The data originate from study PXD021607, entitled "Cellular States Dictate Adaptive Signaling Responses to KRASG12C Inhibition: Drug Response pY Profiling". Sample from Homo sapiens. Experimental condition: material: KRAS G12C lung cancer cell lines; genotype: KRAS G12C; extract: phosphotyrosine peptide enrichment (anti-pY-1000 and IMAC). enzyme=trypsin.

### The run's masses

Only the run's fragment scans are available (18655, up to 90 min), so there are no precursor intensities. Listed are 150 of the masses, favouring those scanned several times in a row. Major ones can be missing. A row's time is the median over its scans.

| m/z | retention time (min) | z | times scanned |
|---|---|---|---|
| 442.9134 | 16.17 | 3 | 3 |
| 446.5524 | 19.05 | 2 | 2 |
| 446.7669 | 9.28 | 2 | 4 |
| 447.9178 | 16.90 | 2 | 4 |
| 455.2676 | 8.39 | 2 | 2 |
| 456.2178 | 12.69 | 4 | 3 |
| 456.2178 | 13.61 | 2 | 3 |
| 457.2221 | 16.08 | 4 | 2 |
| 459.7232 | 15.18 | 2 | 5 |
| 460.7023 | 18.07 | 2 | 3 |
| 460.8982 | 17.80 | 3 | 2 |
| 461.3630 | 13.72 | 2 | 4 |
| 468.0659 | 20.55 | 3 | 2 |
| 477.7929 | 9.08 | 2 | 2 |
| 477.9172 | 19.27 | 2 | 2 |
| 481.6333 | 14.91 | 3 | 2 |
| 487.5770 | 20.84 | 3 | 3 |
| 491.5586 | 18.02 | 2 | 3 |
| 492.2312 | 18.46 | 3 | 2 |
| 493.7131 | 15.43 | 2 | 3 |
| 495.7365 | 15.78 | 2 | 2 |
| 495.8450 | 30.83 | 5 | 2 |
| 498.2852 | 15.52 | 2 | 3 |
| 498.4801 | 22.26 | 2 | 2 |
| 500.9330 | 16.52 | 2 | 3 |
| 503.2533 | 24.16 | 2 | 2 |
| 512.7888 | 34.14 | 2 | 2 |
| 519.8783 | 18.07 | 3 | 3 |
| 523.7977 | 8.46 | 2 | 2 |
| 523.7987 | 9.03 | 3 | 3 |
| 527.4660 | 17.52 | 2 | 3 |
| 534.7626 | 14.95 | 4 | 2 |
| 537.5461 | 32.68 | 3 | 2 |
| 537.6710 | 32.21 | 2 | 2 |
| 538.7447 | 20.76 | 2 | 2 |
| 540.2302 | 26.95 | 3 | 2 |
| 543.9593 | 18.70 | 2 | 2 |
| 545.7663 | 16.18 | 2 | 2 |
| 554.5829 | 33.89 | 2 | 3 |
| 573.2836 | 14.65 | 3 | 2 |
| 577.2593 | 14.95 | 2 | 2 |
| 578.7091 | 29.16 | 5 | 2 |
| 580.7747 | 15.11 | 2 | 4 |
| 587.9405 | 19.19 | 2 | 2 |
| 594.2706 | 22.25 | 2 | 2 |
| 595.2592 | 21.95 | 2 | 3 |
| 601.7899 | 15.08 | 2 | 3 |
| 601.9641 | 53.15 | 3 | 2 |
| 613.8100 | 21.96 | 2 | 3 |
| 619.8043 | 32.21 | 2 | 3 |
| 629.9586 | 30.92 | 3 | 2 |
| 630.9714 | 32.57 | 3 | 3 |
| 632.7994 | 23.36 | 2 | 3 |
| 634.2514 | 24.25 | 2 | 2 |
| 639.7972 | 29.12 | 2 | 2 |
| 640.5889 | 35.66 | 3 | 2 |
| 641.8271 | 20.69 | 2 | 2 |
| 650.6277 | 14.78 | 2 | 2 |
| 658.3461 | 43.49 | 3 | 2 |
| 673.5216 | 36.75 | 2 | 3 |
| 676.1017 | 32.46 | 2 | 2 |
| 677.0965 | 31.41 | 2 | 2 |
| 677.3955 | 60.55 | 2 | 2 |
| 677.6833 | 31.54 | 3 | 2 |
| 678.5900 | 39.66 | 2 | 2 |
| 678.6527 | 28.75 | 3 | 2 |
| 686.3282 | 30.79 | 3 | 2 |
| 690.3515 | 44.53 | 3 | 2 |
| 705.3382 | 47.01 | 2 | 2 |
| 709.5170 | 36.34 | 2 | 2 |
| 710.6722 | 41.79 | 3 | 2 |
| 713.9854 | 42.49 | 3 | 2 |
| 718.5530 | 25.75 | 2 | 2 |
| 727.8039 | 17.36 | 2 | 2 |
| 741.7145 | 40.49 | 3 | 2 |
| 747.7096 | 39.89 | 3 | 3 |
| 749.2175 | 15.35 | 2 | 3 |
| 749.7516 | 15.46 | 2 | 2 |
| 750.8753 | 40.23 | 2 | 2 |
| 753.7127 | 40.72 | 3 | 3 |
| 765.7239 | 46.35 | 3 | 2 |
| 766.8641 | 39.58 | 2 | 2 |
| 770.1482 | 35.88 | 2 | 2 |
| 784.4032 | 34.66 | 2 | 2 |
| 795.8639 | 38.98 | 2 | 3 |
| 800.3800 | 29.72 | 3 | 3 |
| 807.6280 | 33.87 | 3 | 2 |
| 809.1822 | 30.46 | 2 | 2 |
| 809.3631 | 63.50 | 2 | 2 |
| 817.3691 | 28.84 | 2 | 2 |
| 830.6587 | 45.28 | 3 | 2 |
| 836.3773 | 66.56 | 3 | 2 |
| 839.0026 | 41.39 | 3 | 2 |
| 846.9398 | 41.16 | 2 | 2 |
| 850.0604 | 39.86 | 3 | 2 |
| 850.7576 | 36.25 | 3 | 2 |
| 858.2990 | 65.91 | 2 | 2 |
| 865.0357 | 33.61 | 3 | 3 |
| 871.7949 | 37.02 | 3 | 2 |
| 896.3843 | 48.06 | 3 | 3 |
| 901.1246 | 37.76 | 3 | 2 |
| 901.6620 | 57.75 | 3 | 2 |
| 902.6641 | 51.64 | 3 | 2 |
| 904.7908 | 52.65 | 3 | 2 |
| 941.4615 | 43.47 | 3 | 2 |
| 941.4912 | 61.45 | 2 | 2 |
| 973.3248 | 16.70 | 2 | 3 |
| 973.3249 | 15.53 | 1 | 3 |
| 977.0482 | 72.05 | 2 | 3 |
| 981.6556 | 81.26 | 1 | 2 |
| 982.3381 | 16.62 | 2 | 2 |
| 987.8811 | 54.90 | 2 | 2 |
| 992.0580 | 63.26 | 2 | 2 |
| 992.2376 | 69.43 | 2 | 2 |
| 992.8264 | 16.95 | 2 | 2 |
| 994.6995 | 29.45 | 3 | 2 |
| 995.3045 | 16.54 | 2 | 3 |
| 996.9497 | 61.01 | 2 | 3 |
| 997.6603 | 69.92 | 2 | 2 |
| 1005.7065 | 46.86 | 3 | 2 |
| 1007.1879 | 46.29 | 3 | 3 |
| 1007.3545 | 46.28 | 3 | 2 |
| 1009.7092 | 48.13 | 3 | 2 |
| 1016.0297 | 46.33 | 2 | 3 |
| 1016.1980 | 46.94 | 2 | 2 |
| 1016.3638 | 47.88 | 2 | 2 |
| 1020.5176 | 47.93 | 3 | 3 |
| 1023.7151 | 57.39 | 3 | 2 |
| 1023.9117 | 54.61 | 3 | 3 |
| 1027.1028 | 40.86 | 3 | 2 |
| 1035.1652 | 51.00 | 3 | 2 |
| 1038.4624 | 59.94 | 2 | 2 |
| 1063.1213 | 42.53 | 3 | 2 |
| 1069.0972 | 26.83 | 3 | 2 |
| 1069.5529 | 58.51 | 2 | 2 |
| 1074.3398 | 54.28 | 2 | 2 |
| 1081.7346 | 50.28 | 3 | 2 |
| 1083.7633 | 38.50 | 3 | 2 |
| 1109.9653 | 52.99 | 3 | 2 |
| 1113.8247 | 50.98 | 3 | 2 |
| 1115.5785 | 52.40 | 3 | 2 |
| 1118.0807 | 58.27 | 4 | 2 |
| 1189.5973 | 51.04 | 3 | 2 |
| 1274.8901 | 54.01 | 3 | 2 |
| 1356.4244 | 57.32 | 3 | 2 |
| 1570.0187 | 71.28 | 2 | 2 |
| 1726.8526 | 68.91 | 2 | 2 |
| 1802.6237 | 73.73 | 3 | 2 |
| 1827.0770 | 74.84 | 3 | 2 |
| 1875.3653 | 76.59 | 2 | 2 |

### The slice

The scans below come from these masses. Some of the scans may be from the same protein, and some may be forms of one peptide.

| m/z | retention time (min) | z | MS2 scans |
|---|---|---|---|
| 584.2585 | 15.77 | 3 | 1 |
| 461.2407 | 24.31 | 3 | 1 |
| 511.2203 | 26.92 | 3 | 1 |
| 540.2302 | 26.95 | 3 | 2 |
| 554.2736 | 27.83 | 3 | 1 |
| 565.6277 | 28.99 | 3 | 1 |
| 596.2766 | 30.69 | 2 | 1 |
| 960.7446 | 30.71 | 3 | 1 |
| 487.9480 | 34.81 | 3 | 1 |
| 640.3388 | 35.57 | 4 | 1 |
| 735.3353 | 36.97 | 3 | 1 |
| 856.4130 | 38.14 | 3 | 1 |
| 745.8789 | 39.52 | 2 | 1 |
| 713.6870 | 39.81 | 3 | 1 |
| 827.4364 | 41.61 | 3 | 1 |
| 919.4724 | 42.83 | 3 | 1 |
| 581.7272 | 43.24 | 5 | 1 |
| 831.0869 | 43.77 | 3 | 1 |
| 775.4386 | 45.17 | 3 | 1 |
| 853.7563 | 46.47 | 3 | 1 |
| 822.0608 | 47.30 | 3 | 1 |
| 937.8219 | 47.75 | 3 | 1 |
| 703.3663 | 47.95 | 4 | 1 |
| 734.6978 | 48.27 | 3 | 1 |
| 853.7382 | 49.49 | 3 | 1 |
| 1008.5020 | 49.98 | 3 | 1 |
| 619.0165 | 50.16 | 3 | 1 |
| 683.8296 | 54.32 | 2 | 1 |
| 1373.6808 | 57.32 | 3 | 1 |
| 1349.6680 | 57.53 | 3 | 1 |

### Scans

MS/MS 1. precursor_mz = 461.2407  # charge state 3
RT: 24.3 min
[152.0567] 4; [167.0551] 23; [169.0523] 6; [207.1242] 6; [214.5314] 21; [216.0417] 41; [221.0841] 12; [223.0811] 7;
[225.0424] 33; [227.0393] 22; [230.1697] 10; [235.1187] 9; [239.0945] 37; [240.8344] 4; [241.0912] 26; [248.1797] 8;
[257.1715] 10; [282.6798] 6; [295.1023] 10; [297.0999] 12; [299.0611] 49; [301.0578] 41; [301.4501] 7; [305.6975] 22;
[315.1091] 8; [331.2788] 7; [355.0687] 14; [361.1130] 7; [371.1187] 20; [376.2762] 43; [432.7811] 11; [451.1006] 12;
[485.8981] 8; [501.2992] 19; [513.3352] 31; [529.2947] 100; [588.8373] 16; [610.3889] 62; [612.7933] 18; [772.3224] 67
Plausible peptides:
#1 [TMT6plex]-NNAY[Phospho]PHK[TMT6plex] - 0.90
Annotated peaks:
- y1, 376.28
- y2, 513.34
- y2 2+, 257.17
- y3, 610.39
- y3 2+, 305.70
- b3, 529.29
- b4, 772.32
- a3, 501.30
- internal PH-CO, 207.12
- internal PH, 235.12
- immonium Y(ph), 216.04
- cleaved tag, 230.17

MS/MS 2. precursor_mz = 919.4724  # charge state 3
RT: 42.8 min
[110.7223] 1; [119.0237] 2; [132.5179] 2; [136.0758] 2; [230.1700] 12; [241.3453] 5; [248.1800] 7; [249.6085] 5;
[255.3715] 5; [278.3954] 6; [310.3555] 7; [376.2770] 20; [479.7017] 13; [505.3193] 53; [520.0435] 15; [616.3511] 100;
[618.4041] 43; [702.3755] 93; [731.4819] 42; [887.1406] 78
Plausible peptides:
#1 [TMT6plex]-TTK[TMT6plex]TPEDGDY[Phospho]SYEIIEK[TMT6plex] - 0.50
#2 [TMT6plex]-TTK[TMT6plex]TPEDGDYSY[Phospho]EIIEK[TMT6plex] - 0.25
#3 [TMT6plex]-TTK[TMT6plex]TPEDGDYS[Phospho]YEIIEK[TMT6plex] - 0.10
Annotated peaks under the best match:
- y1, 376.28
- y2, 505.32
- y3, 618.40
- y4, 731.48
- b7 2+, 616.35
- b9 2+, 702.38
- immonium Y, 136.08
- cleaved tag, 230.17

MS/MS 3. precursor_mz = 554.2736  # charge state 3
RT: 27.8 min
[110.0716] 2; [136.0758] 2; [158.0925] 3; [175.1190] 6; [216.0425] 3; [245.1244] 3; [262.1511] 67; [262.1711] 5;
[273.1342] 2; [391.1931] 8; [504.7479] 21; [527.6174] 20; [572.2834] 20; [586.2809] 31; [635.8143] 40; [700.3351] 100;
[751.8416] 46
Plausible peptides:
#1 [TMT6plex]-HRIY[Phospho]EYVESR - 0.98
Annotated peaks:
- y1, 175.12
- y2, 262.15
- y3, 391.19
- b2 2+, 262.17
- b5 2+, 504.75
- b6 2+, 586.28
- b7 2+, 635.81
- b8 2+, 700.34
- y1-NH3, 158.09
- y2-NH3, 245.12
- immonium H, 110.07
- immonium Y, 136.08
- immonium Y(ph), 216.04

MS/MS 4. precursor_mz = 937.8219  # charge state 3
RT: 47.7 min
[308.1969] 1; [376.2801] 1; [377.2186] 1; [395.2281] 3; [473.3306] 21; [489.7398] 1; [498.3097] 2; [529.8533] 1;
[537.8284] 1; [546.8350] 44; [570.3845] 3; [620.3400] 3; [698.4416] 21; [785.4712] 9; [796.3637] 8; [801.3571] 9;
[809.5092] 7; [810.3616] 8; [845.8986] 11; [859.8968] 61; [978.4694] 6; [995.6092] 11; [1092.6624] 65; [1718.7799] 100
Plausible peptides:
#1 [TMT6plex]-MESMNRPY[Phospho]TSLVPPLSPQPK[TMT6plex] at M+1 - 0.80
#2 [TMT6plex]-MESMNRPYT[Phospho]SLVPPLSPQPK[TMT6plex] at M+1 - 0.05
Annotated peaks under the best match:
- y1, 376.28
- y2, 473.33
- y4, 698.44
- y5, 785.47
- y7, 995.61
- y7 2+, 498.31
- y8, 1092.66
- y8 2+, 546.84
- b6, 978.47
- b6 2+, 489.74
- b11 2+, 810.36
- b12, 1718.78
- b12 2+, 859.90
- y8-H2O 2+, 537.83
- b11-H2O 2+, 801.36
- internal PPL, 308.20
- internal PPLS, 395.23
- internal PPLSPQ, 620.34

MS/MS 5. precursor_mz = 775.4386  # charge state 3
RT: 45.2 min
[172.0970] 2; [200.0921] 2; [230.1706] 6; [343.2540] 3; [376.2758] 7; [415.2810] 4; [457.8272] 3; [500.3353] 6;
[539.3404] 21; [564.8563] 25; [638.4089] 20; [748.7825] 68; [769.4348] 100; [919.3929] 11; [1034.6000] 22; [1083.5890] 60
Plausible peptides:
#1 [TMT6plex]-IEK[TMT6plex]IGEGTY[Phospho]GVVYK[TMT6plex] at M+1 - 0.90
#2 [TMT6plex]-IEK[TMT6plex]IGEGT[Phospho]YGVVYK[TMT6plex] at M+1 - 0.05
Annotated peaks under the best match:
- y1, 376.28
- y2, 539.34
- y3, 638.41
- b1, 343.25
- b3 2+, 415.28
- b5 2+, 500.34
- b6 2+, 564.86
- p-NH3 3+, 769.43
- cleaved tag, 230.17

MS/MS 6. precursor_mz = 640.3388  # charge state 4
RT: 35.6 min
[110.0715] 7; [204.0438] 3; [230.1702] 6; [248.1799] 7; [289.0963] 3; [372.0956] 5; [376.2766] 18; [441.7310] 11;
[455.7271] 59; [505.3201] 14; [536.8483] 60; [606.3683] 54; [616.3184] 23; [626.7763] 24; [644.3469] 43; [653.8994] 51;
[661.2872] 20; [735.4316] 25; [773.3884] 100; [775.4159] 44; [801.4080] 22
Plausible peptides:
#1 [TMT6plex]-VGEEEHVY[Phospho]SFPNK[TMT6plex]QK[TMT6plex] - 0.99
Annotated peaks:
- y1, 376.28
- y5 2+, 536.85
- y7 2+, 653.90
- y8 2+, 775.42
- b4, 644.35
- b5, 773.39
- b6 2+, 455.73
- b8 2+, 626.78
- b9-H2O 2+, 661.29
- immonium H, 110.07
- cleaved tag, 230.17

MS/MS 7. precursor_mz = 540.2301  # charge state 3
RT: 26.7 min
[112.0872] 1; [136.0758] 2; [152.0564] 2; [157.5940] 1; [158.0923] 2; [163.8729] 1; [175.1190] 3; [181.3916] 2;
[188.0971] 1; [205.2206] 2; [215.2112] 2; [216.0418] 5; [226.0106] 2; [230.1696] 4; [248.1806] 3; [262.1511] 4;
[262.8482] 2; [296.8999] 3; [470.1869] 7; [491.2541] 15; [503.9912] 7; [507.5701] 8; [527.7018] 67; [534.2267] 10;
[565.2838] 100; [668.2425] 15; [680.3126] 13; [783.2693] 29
Plausible peptides:
#1 [TMT6plex]-GYDDRDYY[Phospho]SR - 0.70
#2 [TMT6plex]-GYDDRDY[Phospho]YSR - 0.30
Annotated peaks under the best match:
- y1, 175.12
- y2, 262.15
- y4, 668.24
- y5, 783.27
- y6 2+, 470.19
- y7 2+, 527.70
- b3, 565.28
- b4, 680.31
- y1-NH3, 158.09
- p-H3PO4 3+, 507.57
- p-H2O 3+, 534.23
- immonium R-NH3, 112.09
- immonium Y, 136.08
- immonium Y(ph), 216.04
- cleaved tag, 230.17

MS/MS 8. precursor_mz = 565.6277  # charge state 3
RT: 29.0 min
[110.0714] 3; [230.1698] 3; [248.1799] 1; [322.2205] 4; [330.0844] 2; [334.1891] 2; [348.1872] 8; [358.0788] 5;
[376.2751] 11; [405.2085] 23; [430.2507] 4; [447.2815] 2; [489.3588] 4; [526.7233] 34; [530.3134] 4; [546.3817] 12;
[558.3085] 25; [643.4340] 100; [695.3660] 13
Plausible peptides:
#1 [TMT6plex]-AEQHNY[Phospho]PGIK[TMT6plex] - 0.99
Annotated peaks:
- y1, 376.28
- y2, 489.36
- y3, 546.38
- y4, 643.43
- y4 2+, 322.22
- b2, 430.25
- b3, 558.31
- b4, 695.37
- b4 2+, 348.19
- b5 2+, 405.21
- b6 2+, 526.72
- a3, 530.31
- internal NY[Phospho]-CO, 330.08
- internal NY[Phospho], 358.08
- immonium H, 110.07
- cleaved tag, 230.17

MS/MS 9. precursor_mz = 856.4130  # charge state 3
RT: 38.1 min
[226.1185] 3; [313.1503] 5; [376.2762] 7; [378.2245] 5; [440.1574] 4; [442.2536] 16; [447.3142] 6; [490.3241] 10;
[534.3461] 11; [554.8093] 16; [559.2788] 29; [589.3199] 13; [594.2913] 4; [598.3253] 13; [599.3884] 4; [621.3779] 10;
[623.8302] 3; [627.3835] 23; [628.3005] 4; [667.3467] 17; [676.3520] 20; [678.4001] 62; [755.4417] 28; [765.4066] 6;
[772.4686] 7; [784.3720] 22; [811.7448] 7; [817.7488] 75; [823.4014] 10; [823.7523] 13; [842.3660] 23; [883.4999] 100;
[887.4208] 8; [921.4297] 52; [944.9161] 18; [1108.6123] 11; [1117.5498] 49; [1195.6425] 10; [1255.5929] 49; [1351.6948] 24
Plausible peptides:
#1 [TMT6plex]-FIHQQPQSSS[Phospho]PVY[Phospho]GSSAK[TMT6plex] at M+1 - 0.80
#2 [TMT6plex]-FIHQQPQSS[Phospho]SPVY[Phospho]GSSAK[TMT6plex] at M+1 - 0.15
Annotated peaks under the best match:
- y1, 376.28
- y2, 447.31
- y3, 534.35
- y4, 621.38
- y5, 678.40
- y6, 921.43
- y8, 1117.55
- y8 2+, 559.28
- y13 2+, 842.37
- b2, 490.32
- b3, 627.38
- b4, 755.44
- b4 2+, 378.22
- b5, 883.50
- b5 2+, 442.25
- b7, 1108.61
- b7 2+, 554.81
- b8, 1195.64
- b8 2+, 598.33
- b12 2+, 823.40
- b13 2+, 944.92
- b8-H2O 2+, 589.32
- b10-H3PO4, 1351.69
- b10-H3PO4 2+, 676.35
- a3, 599.39
- internal QP, 226.12
- internal PQS, 313.15
- internal PVY[Phospho], 440.16

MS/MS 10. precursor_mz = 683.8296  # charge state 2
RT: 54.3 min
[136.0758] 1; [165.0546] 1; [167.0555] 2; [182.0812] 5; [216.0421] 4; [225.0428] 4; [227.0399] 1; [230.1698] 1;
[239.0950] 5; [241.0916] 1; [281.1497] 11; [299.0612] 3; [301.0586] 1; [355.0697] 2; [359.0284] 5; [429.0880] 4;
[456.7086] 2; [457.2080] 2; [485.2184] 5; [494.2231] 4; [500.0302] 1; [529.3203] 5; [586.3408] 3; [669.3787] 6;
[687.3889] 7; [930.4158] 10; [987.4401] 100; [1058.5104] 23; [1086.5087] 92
Plausible peptides:
#1 [TMT6plex]-IGEGTY[Phospho]GVVY - 0.99
Annotated peaks:
- y1, 182.08
- y2, 281.15
- b3, 529.32
- b4, 586.34
- b5, 687.39
- b6, 930.42
- b7, 987.44
- b8, 1086.51
- b5-H2O, 669.38
- a8, 1058.51
- internal Y[Phospho]G, 301.06
- immonium Y, 136.08
- immonium Y(ph), 216.04
- cleaved tag, 230.17

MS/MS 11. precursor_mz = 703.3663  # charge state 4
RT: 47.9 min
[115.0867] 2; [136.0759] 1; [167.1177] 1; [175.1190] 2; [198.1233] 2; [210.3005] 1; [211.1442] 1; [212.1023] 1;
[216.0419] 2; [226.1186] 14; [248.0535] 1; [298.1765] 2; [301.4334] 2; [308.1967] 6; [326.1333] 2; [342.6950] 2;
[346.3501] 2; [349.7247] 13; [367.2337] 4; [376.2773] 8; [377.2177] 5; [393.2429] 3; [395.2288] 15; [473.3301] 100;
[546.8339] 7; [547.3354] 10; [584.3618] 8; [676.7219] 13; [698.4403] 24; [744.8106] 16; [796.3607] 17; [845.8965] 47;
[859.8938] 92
Plausible peptides:
#1 [TMT6plex]-MESMNRPY[Phospho]TSLVPPLSPQPK[TMT6plex] - 0.80
Annotated peaks:
- y1, 376.28
- y2, 473.33
- y4, 698.44
- y4 2+, 349.72
- y5 2+, 393.24
- y8 2+, 546.83
- b12 2+, 859.89
- y3-NH3, 584.36
- b10-H2O 2+, 744.81
- internal PQ-CO, 198.12
- internal PL, 211.14
- internal PQ, 226.12
- internal PLS, 298.18
- internal PPL, 308.20
- internal PPLS, 395.23
- immonium Y, 136.08
- immonium Y(ph), 216.04

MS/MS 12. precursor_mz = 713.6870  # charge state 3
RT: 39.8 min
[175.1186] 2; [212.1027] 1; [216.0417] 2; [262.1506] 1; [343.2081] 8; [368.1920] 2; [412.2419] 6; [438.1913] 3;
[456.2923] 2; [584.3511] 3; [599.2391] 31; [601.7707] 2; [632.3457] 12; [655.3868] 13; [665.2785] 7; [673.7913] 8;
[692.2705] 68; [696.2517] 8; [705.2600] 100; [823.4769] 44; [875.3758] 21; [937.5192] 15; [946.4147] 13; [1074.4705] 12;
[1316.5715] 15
Plausible peptides:
#1 [TMT6plex]-SVTDY[Phospho]AQQNPAAQIPAR - 0.99
Annotated peaks:
- y1, 175.12
- y3, 343.21
- y4, 456.29
- y5, 584.35
- y6, 655.39
- y8, 823.48
- y8 2+, 412.24
- y9, 937.52
- b4, 632.35
- b5, 875.38
- b6, 946.41
- b7, 1074.47
- b9, 1316.57
- internal NP, 212.10
- internal PAAQ, 368.19
- immonium Y(ph), 216.04

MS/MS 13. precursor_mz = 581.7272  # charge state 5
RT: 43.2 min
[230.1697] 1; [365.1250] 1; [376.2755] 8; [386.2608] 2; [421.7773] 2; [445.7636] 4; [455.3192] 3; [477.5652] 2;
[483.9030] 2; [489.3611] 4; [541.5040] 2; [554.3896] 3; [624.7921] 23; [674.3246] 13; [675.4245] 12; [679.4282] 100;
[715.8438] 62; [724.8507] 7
Plausible peptides:
#1 [TMT6plex]-MK[TMT6plex]GDY[Phospho]DVTVPK[TMT6plex]VEGEIK[TMT6plex] - 0.99
Annotated peaks:
- y1, 376.28
- y2, 489.36
- y4, 675.42
- y8 2+, 679.43
- b4 2+, 445.76
- b6 2+, 624.79
- b7 2+, 674.32
- b8 2+, 724.85
- b8-H2O 2+, 715.84
- internal PK[TMT6plex], 455.32
- internal VPK[TMT6plex], 554.39
- cleaved tag, 230.17

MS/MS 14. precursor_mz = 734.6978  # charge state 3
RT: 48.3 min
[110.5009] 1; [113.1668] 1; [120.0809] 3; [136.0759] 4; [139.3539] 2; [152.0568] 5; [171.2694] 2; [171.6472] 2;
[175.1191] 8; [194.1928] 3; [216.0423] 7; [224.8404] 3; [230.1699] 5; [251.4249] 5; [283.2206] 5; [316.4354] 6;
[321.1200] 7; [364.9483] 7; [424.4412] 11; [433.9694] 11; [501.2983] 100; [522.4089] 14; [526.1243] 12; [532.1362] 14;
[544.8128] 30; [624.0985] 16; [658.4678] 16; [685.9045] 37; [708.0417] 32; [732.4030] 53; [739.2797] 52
Plausible peptides:
#1 [TMT6plex]-K[TMT6plex]APMDSLFDYGTY[Phospho]R - 0.65
#2 [TMT6plex]-K[TMT6plex]APMDSLFDY[Phospho]GTYR - 0.25
Annotated peaks under the best match:
- y1, 175.12
- y5, 739.28
- b2, 658.47
- b5 2+, 501.30
- b6 2+, 544.81
- b9 2+, 732.40
- immonium F, 120.08
- immonium Y, 136.08
- immonium Y(ph), 216.04
- cleaved tag, 230.17

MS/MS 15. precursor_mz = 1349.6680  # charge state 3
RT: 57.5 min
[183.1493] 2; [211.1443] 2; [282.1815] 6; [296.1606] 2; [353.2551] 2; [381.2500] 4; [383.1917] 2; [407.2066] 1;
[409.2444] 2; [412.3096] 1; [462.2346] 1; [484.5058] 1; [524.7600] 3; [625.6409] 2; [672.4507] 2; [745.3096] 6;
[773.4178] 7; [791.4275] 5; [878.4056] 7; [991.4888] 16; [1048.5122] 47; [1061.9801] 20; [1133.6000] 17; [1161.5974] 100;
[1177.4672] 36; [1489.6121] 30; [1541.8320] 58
Plausible peptides:
#1 [TMT6plex]-ENSGSSSIGIPIAVPTPSPPTIGPAPGSAPGSQY[Phospho]GTMTR at M+1 - 0.60
Annotated peaks:
- y3, 407.21
- y10, 1177.47
- y14, 1489.61
- y14 2+, 745.31
- y21 2+, 1061.98
- b7, 878.41
- b8, 991.49
- b9, 1048.51
- b10, 1161.60
- b14, 1541.83
- a10, 1133.60
- internal IP-CO, 183.15
- internal IP, 211.14
- internal PIA, 282.18
- internal PTP, 296.16
- internal IGIP, 381.25
- internal PTPS, 383.19
- internal PPTI, 409.24

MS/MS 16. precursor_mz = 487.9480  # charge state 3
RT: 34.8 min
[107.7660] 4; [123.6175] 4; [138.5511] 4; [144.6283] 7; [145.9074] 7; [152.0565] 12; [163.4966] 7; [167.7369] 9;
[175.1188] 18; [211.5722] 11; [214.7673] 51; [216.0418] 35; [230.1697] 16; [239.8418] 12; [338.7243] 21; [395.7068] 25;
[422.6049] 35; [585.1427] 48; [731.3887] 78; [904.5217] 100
Plausible peptides: unidentified

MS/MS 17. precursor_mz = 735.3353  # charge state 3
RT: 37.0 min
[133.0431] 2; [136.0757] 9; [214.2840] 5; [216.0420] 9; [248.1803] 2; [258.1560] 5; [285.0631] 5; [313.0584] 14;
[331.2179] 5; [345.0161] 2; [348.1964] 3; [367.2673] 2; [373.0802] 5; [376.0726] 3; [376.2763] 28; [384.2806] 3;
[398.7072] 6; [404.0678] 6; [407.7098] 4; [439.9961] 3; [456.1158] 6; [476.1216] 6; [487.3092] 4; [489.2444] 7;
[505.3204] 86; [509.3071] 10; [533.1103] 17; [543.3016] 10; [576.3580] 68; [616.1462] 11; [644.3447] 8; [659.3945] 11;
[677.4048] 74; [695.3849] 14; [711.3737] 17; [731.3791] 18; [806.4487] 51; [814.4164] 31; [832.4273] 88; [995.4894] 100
Plausible peptides:
#1 [TMT6plex]-TPDTSTYC[Carbamidomethyl]Y[Phospho]ETAEK[TMT6plex] - 0.90
#2 [TMT6plex]-TPDTSTY[Phospho]C[Carbamidomethyl]YETAEK[TMT6plex] - 0.05
Annotated peaks under the best match:
- y1, 376.28
- y2, 505.32
- y3, 576.36
- y4, 677.40
- y5, 806.45
- b1, 331.22
- b3, 543.30
- b4, 644.34
- b5, 731.38
- b6, 832.43
- b7, 995.49
- y2-H2O, 487.31
- y4-H2O, 659.39
- b6-H2O, 814.42
- internal Y[Phospho]E, 373.08
- internal C[Carbamidomethyl]Y[Phospho]-CO, 376.07
- internal C[Carbamidomethyl]Y[Phospho], 404.07
- internal C[Carbamidomethyl]Y[Phospho]E, 533.11
- immonium C(cam), 133.04
- immonium Y, 136.08
- immonium Y(ph), 216.04

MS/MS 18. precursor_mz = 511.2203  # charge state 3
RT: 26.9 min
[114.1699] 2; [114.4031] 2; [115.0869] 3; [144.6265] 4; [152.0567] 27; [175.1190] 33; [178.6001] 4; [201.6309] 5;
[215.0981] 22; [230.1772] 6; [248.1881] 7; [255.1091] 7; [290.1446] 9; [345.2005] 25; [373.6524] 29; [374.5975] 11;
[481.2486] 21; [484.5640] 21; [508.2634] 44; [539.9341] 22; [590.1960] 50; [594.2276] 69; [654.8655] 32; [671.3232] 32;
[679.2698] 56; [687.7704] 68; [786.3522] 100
Plausible peptides:
#1 [TMT6plex]-DYYDRGY[Phospho]DR - 0.99
Annotated peaks:
- y1, 175.12
- y2, 290.14
- y4, 590.20
- y5 2+, 373.65
- y8 2+, 594.23
- b1, 345.20
- b2, 508.26
- b3, 671.32
- b4, 786.35
- b8 2+, 679.27

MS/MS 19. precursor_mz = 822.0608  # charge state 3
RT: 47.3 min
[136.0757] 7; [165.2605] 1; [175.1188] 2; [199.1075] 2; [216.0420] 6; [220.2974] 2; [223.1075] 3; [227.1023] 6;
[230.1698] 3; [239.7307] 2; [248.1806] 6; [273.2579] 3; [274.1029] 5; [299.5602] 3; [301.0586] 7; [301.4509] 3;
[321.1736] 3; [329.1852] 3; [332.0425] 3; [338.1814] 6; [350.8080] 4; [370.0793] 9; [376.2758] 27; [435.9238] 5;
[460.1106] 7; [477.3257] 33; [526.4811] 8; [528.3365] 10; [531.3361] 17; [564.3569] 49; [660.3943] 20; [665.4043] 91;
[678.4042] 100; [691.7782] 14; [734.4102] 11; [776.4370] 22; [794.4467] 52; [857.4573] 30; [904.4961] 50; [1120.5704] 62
Plausible peptides:
#1 [TMT6plex]-ITSFPESEGY[Phospho]SYETSTK[TMT6plex] - 0.55
#2 [TMT6plex]-ITSFPESEGYS[Phospho]YETSTK[TMT6plex] - 0.25
#3 [TMT6plex]-ITSFPESEGYSY[Phospho]ETSTK[TMT6plex] - 0.20
Annotated peaks under the best match:
- y1, 376.28
- y2, 477.33
- y3, 564.36
- y4, 665.40
- y5, 794.45
- b3, 531.34
- b4, 678.40
- b6, 904.50
- b8, 1120.57
- y5-H2O, 776.44
- b4-H2O, 660.39
- internal PE-CO, 199.11
- internal PE, 227.10
- internal SEG, 274.10
- internal GY[Phospho], 301.06
- immonium Y, 136.08
- immonium Y(ph), 216.04
- cleaved tag, 230.17

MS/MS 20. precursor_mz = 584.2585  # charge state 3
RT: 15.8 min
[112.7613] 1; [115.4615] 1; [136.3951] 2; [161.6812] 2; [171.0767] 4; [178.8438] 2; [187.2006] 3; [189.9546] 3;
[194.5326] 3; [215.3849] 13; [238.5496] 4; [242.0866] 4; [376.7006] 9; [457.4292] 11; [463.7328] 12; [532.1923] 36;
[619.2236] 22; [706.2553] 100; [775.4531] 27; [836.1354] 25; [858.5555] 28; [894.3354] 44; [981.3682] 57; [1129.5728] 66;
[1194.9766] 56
Plausible peptides:
#1 [TMT6plex]-HNSTTSSTSSGGY[Phospho]R - 0.90
Annotated peaks:
- y4, 532.19
- y5, 619.22
- y6, 706.26
- y8, 894.34
- y9, 981.37
- b5-H2O 2+, 376.70
- b7-H2O 2+, 463.73

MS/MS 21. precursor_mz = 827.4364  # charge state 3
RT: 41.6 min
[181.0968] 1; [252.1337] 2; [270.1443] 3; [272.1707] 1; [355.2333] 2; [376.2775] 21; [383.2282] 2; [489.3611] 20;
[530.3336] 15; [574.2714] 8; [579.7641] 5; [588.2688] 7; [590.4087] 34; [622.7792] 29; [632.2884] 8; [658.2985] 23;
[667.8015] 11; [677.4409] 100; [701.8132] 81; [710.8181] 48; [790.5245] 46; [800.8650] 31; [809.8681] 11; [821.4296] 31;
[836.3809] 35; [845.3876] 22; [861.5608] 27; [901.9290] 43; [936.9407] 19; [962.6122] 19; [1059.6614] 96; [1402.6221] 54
Plausible peptides:
#1 [TMT6plex]-SGRDY[Phospho]STVSASPTALSTLK[TMT6plex] at M+1 - 0.98
Annotated peaks:
- y1, 376.28
- y2, 489.36
- y3, 590.41
- y4, 677.44
- y5, 790.52
- y6, 861.56
- y7, 962.61
- y8, 1059.66
- b8 2+, 588.27
- b11 2+, 710.82
- b13 2+, 809.87
- b14 2+, 845.39
- b15 2+, 901.93
- b9-H2O 2+, 622.78
- b10-H2O 2+, 658.30
- b11-H2O, 1402.62
- b11-H2O 2+, 701.81
- b13-H2O 2+, 800.87
- b14-H2O 2+, 836.38
- b16-NH3 2+, 936.94
- p-NH3 3+, 821.43
- internal PTA-H2O, 252.13
- internal PTA, 270.14
- internal PTAL, 383.23

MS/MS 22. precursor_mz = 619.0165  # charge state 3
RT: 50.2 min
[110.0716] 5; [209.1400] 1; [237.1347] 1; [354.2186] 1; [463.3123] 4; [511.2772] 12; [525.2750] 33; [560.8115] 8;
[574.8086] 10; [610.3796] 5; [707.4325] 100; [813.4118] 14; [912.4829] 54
Plausible peptides:
#1 [TMT6plex]-AVY[Phospho]IGVHVPFSK[TMT6plex] - 0.99
Annotated peaks:
- y2, 463.31
- y3, 610.38
- y4, 707.43
- y4 2+, 354.22
- b5, 813.41
- b6, 912.48
- b7 2+, 525.28
- b8 2+, 574.81
- internal VH-CO, 209.14
- internal VH, 237.13
- immonium H, 110.07

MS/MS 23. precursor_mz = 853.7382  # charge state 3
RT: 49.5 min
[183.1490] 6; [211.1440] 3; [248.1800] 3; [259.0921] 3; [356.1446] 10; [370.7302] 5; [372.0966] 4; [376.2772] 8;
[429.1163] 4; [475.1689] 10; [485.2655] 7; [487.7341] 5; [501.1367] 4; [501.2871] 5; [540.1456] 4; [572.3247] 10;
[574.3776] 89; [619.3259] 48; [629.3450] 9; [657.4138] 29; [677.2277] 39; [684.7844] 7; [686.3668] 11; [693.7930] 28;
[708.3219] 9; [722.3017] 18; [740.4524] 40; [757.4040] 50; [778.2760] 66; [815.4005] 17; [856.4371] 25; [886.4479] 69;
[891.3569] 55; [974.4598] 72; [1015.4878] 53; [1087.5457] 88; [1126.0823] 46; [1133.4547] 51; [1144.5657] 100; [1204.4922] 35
Plausible peptides:
#1 [TMT6plex]-AAEAGGAEEQY[Phospho]GFLTT[Phospho]PTK[TMT6plex] - 0.95
Annotated peaks:
- y1, 376.28
- y3, 574.38
- y5, 856.44
- y6 2+, 485.27
- b3, 501.29
- b4, 572.32
- b5, 629.35
- b6, 686.37
- b7, 757.40
- b8, 886.45
- b9, 1015.49
- y4-H3PO4, 657.41
- internal QY[Phospho]G, 429.12
- internal EQY[Phospho], 501.14

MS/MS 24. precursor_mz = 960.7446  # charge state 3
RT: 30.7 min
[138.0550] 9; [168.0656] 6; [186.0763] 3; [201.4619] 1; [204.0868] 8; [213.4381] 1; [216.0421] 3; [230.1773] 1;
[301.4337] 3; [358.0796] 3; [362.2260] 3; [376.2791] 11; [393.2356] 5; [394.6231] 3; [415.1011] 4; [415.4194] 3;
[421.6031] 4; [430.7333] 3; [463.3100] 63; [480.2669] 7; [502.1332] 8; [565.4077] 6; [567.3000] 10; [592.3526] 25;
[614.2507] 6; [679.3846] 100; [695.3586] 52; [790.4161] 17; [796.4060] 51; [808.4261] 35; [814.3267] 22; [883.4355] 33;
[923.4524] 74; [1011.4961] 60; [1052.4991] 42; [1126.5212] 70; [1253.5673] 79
Plausible peptides:
#1 [TMT6plex]-YSSQTSQDSGNY[Phospho]SNEDESESK[TMT6plex] - 0.90
#2 [TMT6plex]-YSSQTSQDS[Phospho]GNYSNEDESESK[TMT6plex] - 0.10
Annotated peaks under the best match:
- y1, 376.28
- y2, 463.31
- y3, 592.35
- y4, 679.38
- y5, 808.43
- y6, 923.45
- y7, 1052.50
- y9, 1253.57
- b1, 393.24
- b2, 480.27
- b3, 567.30
- b4, 695.36
- b5, 796.41
- b6, 883.44
- b7, 1011.50
- b8, 1126.52
- y5-H2O, 790.42
- internal NY[Phospho], 358.08
- internal GNY[Phospho], 415.10
- internal SGNY[Phospho], 502.13
- immonium Y(ph), 216.04

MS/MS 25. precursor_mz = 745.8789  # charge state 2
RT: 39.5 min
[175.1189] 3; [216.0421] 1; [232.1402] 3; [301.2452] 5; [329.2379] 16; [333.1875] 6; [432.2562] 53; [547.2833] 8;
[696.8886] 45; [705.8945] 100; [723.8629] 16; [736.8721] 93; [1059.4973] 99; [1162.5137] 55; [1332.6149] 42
Plausible peptides:
#1 [TMT6plex]-VTAY[Phospho]TVDVTGR - 0.99
Annotated peaks:
- y1, 175.12
- y2, 232.14
- y3, 333.19
- y4, 432.26
- y5, 547.28
- y10, 1162.51
- b1, 329.24
- b7, 1059.50
- a1, 301.25
- p-H3PO4 2+, 696.89
- p-H2O 2+, 736.87
- immonium Y(ph), 216.04

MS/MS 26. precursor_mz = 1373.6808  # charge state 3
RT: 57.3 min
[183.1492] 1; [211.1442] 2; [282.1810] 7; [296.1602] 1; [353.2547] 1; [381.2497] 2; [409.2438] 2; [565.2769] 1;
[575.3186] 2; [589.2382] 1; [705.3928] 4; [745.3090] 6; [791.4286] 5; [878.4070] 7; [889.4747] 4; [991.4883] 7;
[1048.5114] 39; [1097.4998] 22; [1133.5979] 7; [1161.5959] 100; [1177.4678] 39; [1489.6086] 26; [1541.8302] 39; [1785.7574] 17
Plausible peptides:
#1 [TMT6plex]-ENSGSSSIGIPIAVPTPSPPTIGPAAPGSAPGSQY[Phospho]GTMTR at M+2 - 0.90
Annotated peaks:
- y5, 565.28
- y10, 1177.47
- y10 2+, 589.24
- y14, 1489.61
- y14 2+, 745.31
- y18, 1785.76
- y22 2+, 1097.50
- b7, 878.41
- b8, 991.49
- b9, 1048.51
- b10, 1161.60
- b14, 1541.83
- a10, 1133.60
- internal IP-CO, 183.15
- internal IP, 211.14
- internal PIA, 282.18
- internal PTP, 296.16
- internal IGIP, 381.25
- internal PPTI, 409.24

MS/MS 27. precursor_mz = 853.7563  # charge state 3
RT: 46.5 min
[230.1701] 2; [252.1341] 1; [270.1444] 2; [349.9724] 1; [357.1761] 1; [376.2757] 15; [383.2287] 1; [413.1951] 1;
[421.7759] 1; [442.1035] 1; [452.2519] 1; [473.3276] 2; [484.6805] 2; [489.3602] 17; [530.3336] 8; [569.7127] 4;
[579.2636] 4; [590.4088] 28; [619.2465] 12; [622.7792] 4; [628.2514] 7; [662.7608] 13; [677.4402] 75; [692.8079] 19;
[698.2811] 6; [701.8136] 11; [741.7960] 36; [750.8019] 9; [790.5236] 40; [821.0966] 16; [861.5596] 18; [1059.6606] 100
Plausible peptides:
#1 [TMT6plex]-S[Phospho]GRDY[Phospho]STVSASPTALSTLK[TMT6plex] - 0.85
#2 [TMT6plex]-SGRDY[Phospho]S[Phospho]TVSASPTALSTLK[TMT6plex] - 0.05
Annotated peaks under the best match:
- y1, 376.28
- y2, 489.36
- y3, 590.41
- y4, 677.44
- y5, 790.52
- y6, 861.56
- y8, 1059.66
- y8 2+, 530.33
- b5 2+, 484.68
- b8 2+, 628.25
- b11 2+, 750.80
- b7-H2O 2+, 569.71
- b8-H3PO4 2+, 579.26
- b8-H2O 2+, 619.25
- b9-H3PO4 2+, 622.78
- b9-H2O 2+, 662.76
- b10-H2O 2+, 698.28
- b11-H3PO4 2+, 701.81
- b11-H2O 2+, 741.80
- p-H3PO4 3+, 821.10
- internal PTA-H2O, 252.13
- internal PTA, 270.14
- internal ASPT, 357.18
- internal PTAL, 383.23
- cleaved tag, 230.17

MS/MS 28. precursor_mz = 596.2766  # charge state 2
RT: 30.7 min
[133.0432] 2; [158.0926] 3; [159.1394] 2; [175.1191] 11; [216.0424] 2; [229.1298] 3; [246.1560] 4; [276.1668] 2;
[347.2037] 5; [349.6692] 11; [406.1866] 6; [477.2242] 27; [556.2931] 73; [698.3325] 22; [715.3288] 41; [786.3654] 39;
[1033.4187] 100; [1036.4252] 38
Plausible peptides:
#1 [TMT6plex]-Y[Phospho]IEAC[Carbamidomethyl]AR - 0.85
Annotated peaks:
- y1, 175.12
- y2, 246.16
- y3, 406.19
- y4, 477.22
- b3, 715.33
- b4, 786.37
- y1-NH3, 158.09
- y2-NH3, 229.13
- immonium C(cam), 133.04
- immonium Y(ph), 216.04

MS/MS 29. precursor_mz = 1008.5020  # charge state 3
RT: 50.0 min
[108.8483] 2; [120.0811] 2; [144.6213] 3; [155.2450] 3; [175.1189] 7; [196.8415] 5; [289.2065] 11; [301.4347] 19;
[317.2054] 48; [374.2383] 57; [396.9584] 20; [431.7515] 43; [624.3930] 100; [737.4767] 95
Plausible peptides:
#1 [TMT6plex]-SPPLIGSESAY[Phospho]ESFLSADDK[TMT6plex]ASGR at M+1 - 0.50
#2 [TMT6plex]-SPPLIGS[Phospho]ESAYESFLSADDK[TMT6plex]ASGR at M+1 - 0.10
#3 [TMT6plex]-SPPLIGSES[Phospho]AYESFLSADDK[TMT6plex]ASGR at M+1 - 0.05
#4 [TMT6plex]-SPPLIGSESAYESFLS[Phospho]ADDK[TMT6plex]ASGR at M+1 - 0.05
Annotated peaks under the best match:
- y1, 175.12
- y5 2+, 374.24
- y6 2+, 431.75
- b1, 317.21
- b4, 624.39
- b5, 737.48
- a1, 289.21
- immonium F, 120.08

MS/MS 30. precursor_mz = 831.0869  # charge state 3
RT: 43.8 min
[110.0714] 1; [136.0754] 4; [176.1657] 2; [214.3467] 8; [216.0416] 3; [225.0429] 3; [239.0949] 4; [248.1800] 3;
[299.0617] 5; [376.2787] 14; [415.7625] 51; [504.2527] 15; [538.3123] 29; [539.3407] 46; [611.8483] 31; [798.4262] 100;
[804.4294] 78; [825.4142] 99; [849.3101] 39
Plausible peptides:
#1 [TMT6plex]-QK[TMT6plex]DGTSFGEY[Phospho]GGWYK[TMT6plex] at M+1 - 0.85
Annotated peaks:
- y1, 376.28
- y2, 539.34
- b3 2+, 415.76
- b6 2+, 538.31
- b7 2+, 611.85
- immonium Y, 136.08
- immonium Y(ph), 216.04

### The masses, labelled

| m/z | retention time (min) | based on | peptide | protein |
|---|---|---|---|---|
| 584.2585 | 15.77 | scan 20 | [TMT6plex]-HNSTTSSTSSGGY[Phospho]R | ABI1 (or a close relative) |
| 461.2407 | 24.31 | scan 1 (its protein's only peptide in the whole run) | [TMT6plex]-NNAY[Phospho]PHK[TMT6plex] | NHLRC2 (rests on one peptide) |
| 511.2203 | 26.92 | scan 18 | [TMT6plex]-DYYDRGY[Phospho]DR | TRA2B |
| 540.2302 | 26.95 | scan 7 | [TMT6plex]-GYDDRDYY[Phospho]SR (site uncertain) | TRA2B |
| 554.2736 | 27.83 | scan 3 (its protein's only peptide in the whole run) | [TMT6plex]-HRIY[Phospho]EYVESR | PRPF31 (rests on one peptide) |
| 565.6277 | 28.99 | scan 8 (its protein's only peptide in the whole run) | [TMT6plex]-AEQHNY[Phospho]PGIK[TMT6plex] | CKAP2L (rests on one peptide) |
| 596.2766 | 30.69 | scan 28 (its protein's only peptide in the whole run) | [TMT6plex]-Y[Phospho]IEAC[Carbamidomethyl]AR | UGDH (rests on one peptide) |
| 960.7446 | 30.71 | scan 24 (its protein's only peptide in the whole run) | [TMT6plex]-YSSQTSQDSGNY[Phospho]SNEDESESK[TMT6plex] (site uncertain) | IFNAR1 (rests on one peptide) |
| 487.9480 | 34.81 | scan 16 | unassigned | - |
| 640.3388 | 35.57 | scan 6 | [TMT6plex]-VGEEEHVY[Phospho]SFPNK[TMT6plex]QK[TMT6plex] | PXN |
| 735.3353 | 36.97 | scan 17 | [TMT6plex]-TPDTSTYC[Carbamidomethyl]Y[Phospho]ETAEK[TMT6plex] (site uncertain) | MAP1B |
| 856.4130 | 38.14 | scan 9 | [TMT6plex]-FIHQQPQSSS[Phospho]PVY[Phospho]GSSAK[TMT6plex] at M+1 (site uncertain) | PXN |
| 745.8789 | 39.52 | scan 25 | [TMT6plex]-VTAY[Phospho]TVDVTGR | AHNAK |
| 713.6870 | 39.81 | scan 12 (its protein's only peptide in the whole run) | [TMT6plex]-SVTDY[Phospho]AQQNPAAQIPAR | MYO6 (rests on one peptide) |
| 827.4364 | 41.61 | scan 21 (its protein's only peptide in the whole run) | [TMT6plex]-SGRDY[Phospho]STVSASPTALSTLK[TMT6plex] at M+1 | ARHGEF5 (rests on one peptide) |
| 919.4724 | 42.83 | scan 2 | [TMT6plex]-TTK[TMT6plex]TPEDGDY[Phospho]SYEIIEK[TMT6plex] (site uncertain) | MAP1B |
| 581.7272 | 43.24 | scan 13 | [TMT6plex]-MK[TMT6plex]GDY[Phospho]DVTVPK[TMT6plex]VEGEIK[TMT6plex] | AHNAK |
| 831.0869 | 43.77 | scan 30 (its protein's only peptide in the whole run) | [TMT6plex]-QK[TMT6plex]DGTSFGEY[Phospho]GGWYK[TMT6plex] at M+1 | KLC1 (rests on one peptide) |
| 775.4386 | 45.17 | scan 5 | [TMT6plex]-IEK[TMT6plex]IGEGTY[Phospho]GVVYK[TMT6plex] at M+1 (site uncertain) | CDK1 |
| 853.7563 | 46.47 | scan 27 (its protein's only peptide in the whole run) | [TMT6plex]-S[Phospho]GRDY[Phospho]STVSASPTALSTLK[TMT6plex] (site uncertain) | ARHGEF5 (rests on one peptide) |
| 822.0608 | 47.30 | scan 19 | [TMT6plex]-ITSFPESEGY[Phospho]SYETSTK[TMT6plex] (site uncertain) | MAP1B |
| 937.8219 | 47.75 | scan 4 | [TMT6plex]-MESMNRPY[Phospho]TSLVPPLSPQPK[TMT6plex] at M+1 (site uncertain) | RAPH1 |
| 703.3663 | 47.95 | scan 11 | [TMT6plex]-MESMNRPY[Phospho]TSLVPPLSPQPK[TMT6plex] (uncertain) | RAPH1, if the peptide is right |
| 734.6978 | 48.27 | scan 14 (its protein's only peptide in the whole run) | [TMT6plex]-K[TMT6plex]APMDSLFDYGTY[Phospho]R (site uncertain) | TRPV4 (rests on one peptide) |
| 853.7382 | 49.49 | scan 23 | [TMT6plex]-AAEAGGAEEQY[Phospho]GFLTT[Phospho]PTK[TMT6plex] | MAP1B |
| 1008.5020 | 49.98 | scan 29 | [TMT6plex]-SPPLIGSESAY[Phospho]ESFLSADDK[TMT6plex]ASGR at M+1 (uncertain) | MAP1B, if the peptide is right |
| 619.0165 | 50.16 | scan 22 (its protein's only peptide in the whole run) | [TMT6plex]-AVY[Phospho]IGVHVPFSK[TMT6plex] | SLC4A7 (rests on one peptide) |
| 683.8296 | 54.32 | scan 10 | [TMT6plex]-IGEGTY[Phospho]GVVY | CDK1 (or a close relative) |
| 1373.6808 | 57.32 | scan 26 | [TMT6plex]-ENSGSSSIGIPIAVPTPSPPTIGPAAPGSAPGSQY[Phospho]GTMTR at M+2 | a variant or close relative of ABI1 |
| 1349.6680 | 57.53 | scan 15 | [TMT6plex]-ENSGSSSIGIPIAVPTPSPPTIGPAPGSAPGSQY[Phospho]GTMTR at M+1 (uncertain) | ABI1, if the peptide is right |

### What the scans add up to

- Scans 2, 17, 19 and 23: 4 peptides of Microtubule-associated protein 1B (MAP1B, P46821). These scans cover residues 1052-1070, 1929-1945, 2014-2030 and 2034-2047 of its 2468 residues. Scan 29 may belong here too.
- Scans 5 and 10: 2 peptides of Cyclin-dependent kinase 1 (CDK1, P06493). These scans cover residues 7-20 of its 297 residues. 1 of the peptides could also come from a close relative.
- Scans 6 and 9: 2 peptides of Paxillin (PXN, P49023). These scans cover residues 76-93 and 111-125 of its 591 residues.
- Scans 7 and 18: 2 peptides of Transformer-2 protein homolog beta (TRA2B, P62995). These scans cover residues 220-238 of its 288 residues.
- Scans 13 and 25: 2 peptides of Neuroblast differentiation-associated protein AHNAK (AHNAK, Q09666). These scans cover residues 157-167 and 1465-1481 of its 5890 residues.
- Scans 20 and 26: 2 peptides of Isoform 2 of Abl interactor 1 (ABI1, Q8IZP0-2) or of its close relatives. Scan 15 may belong here too.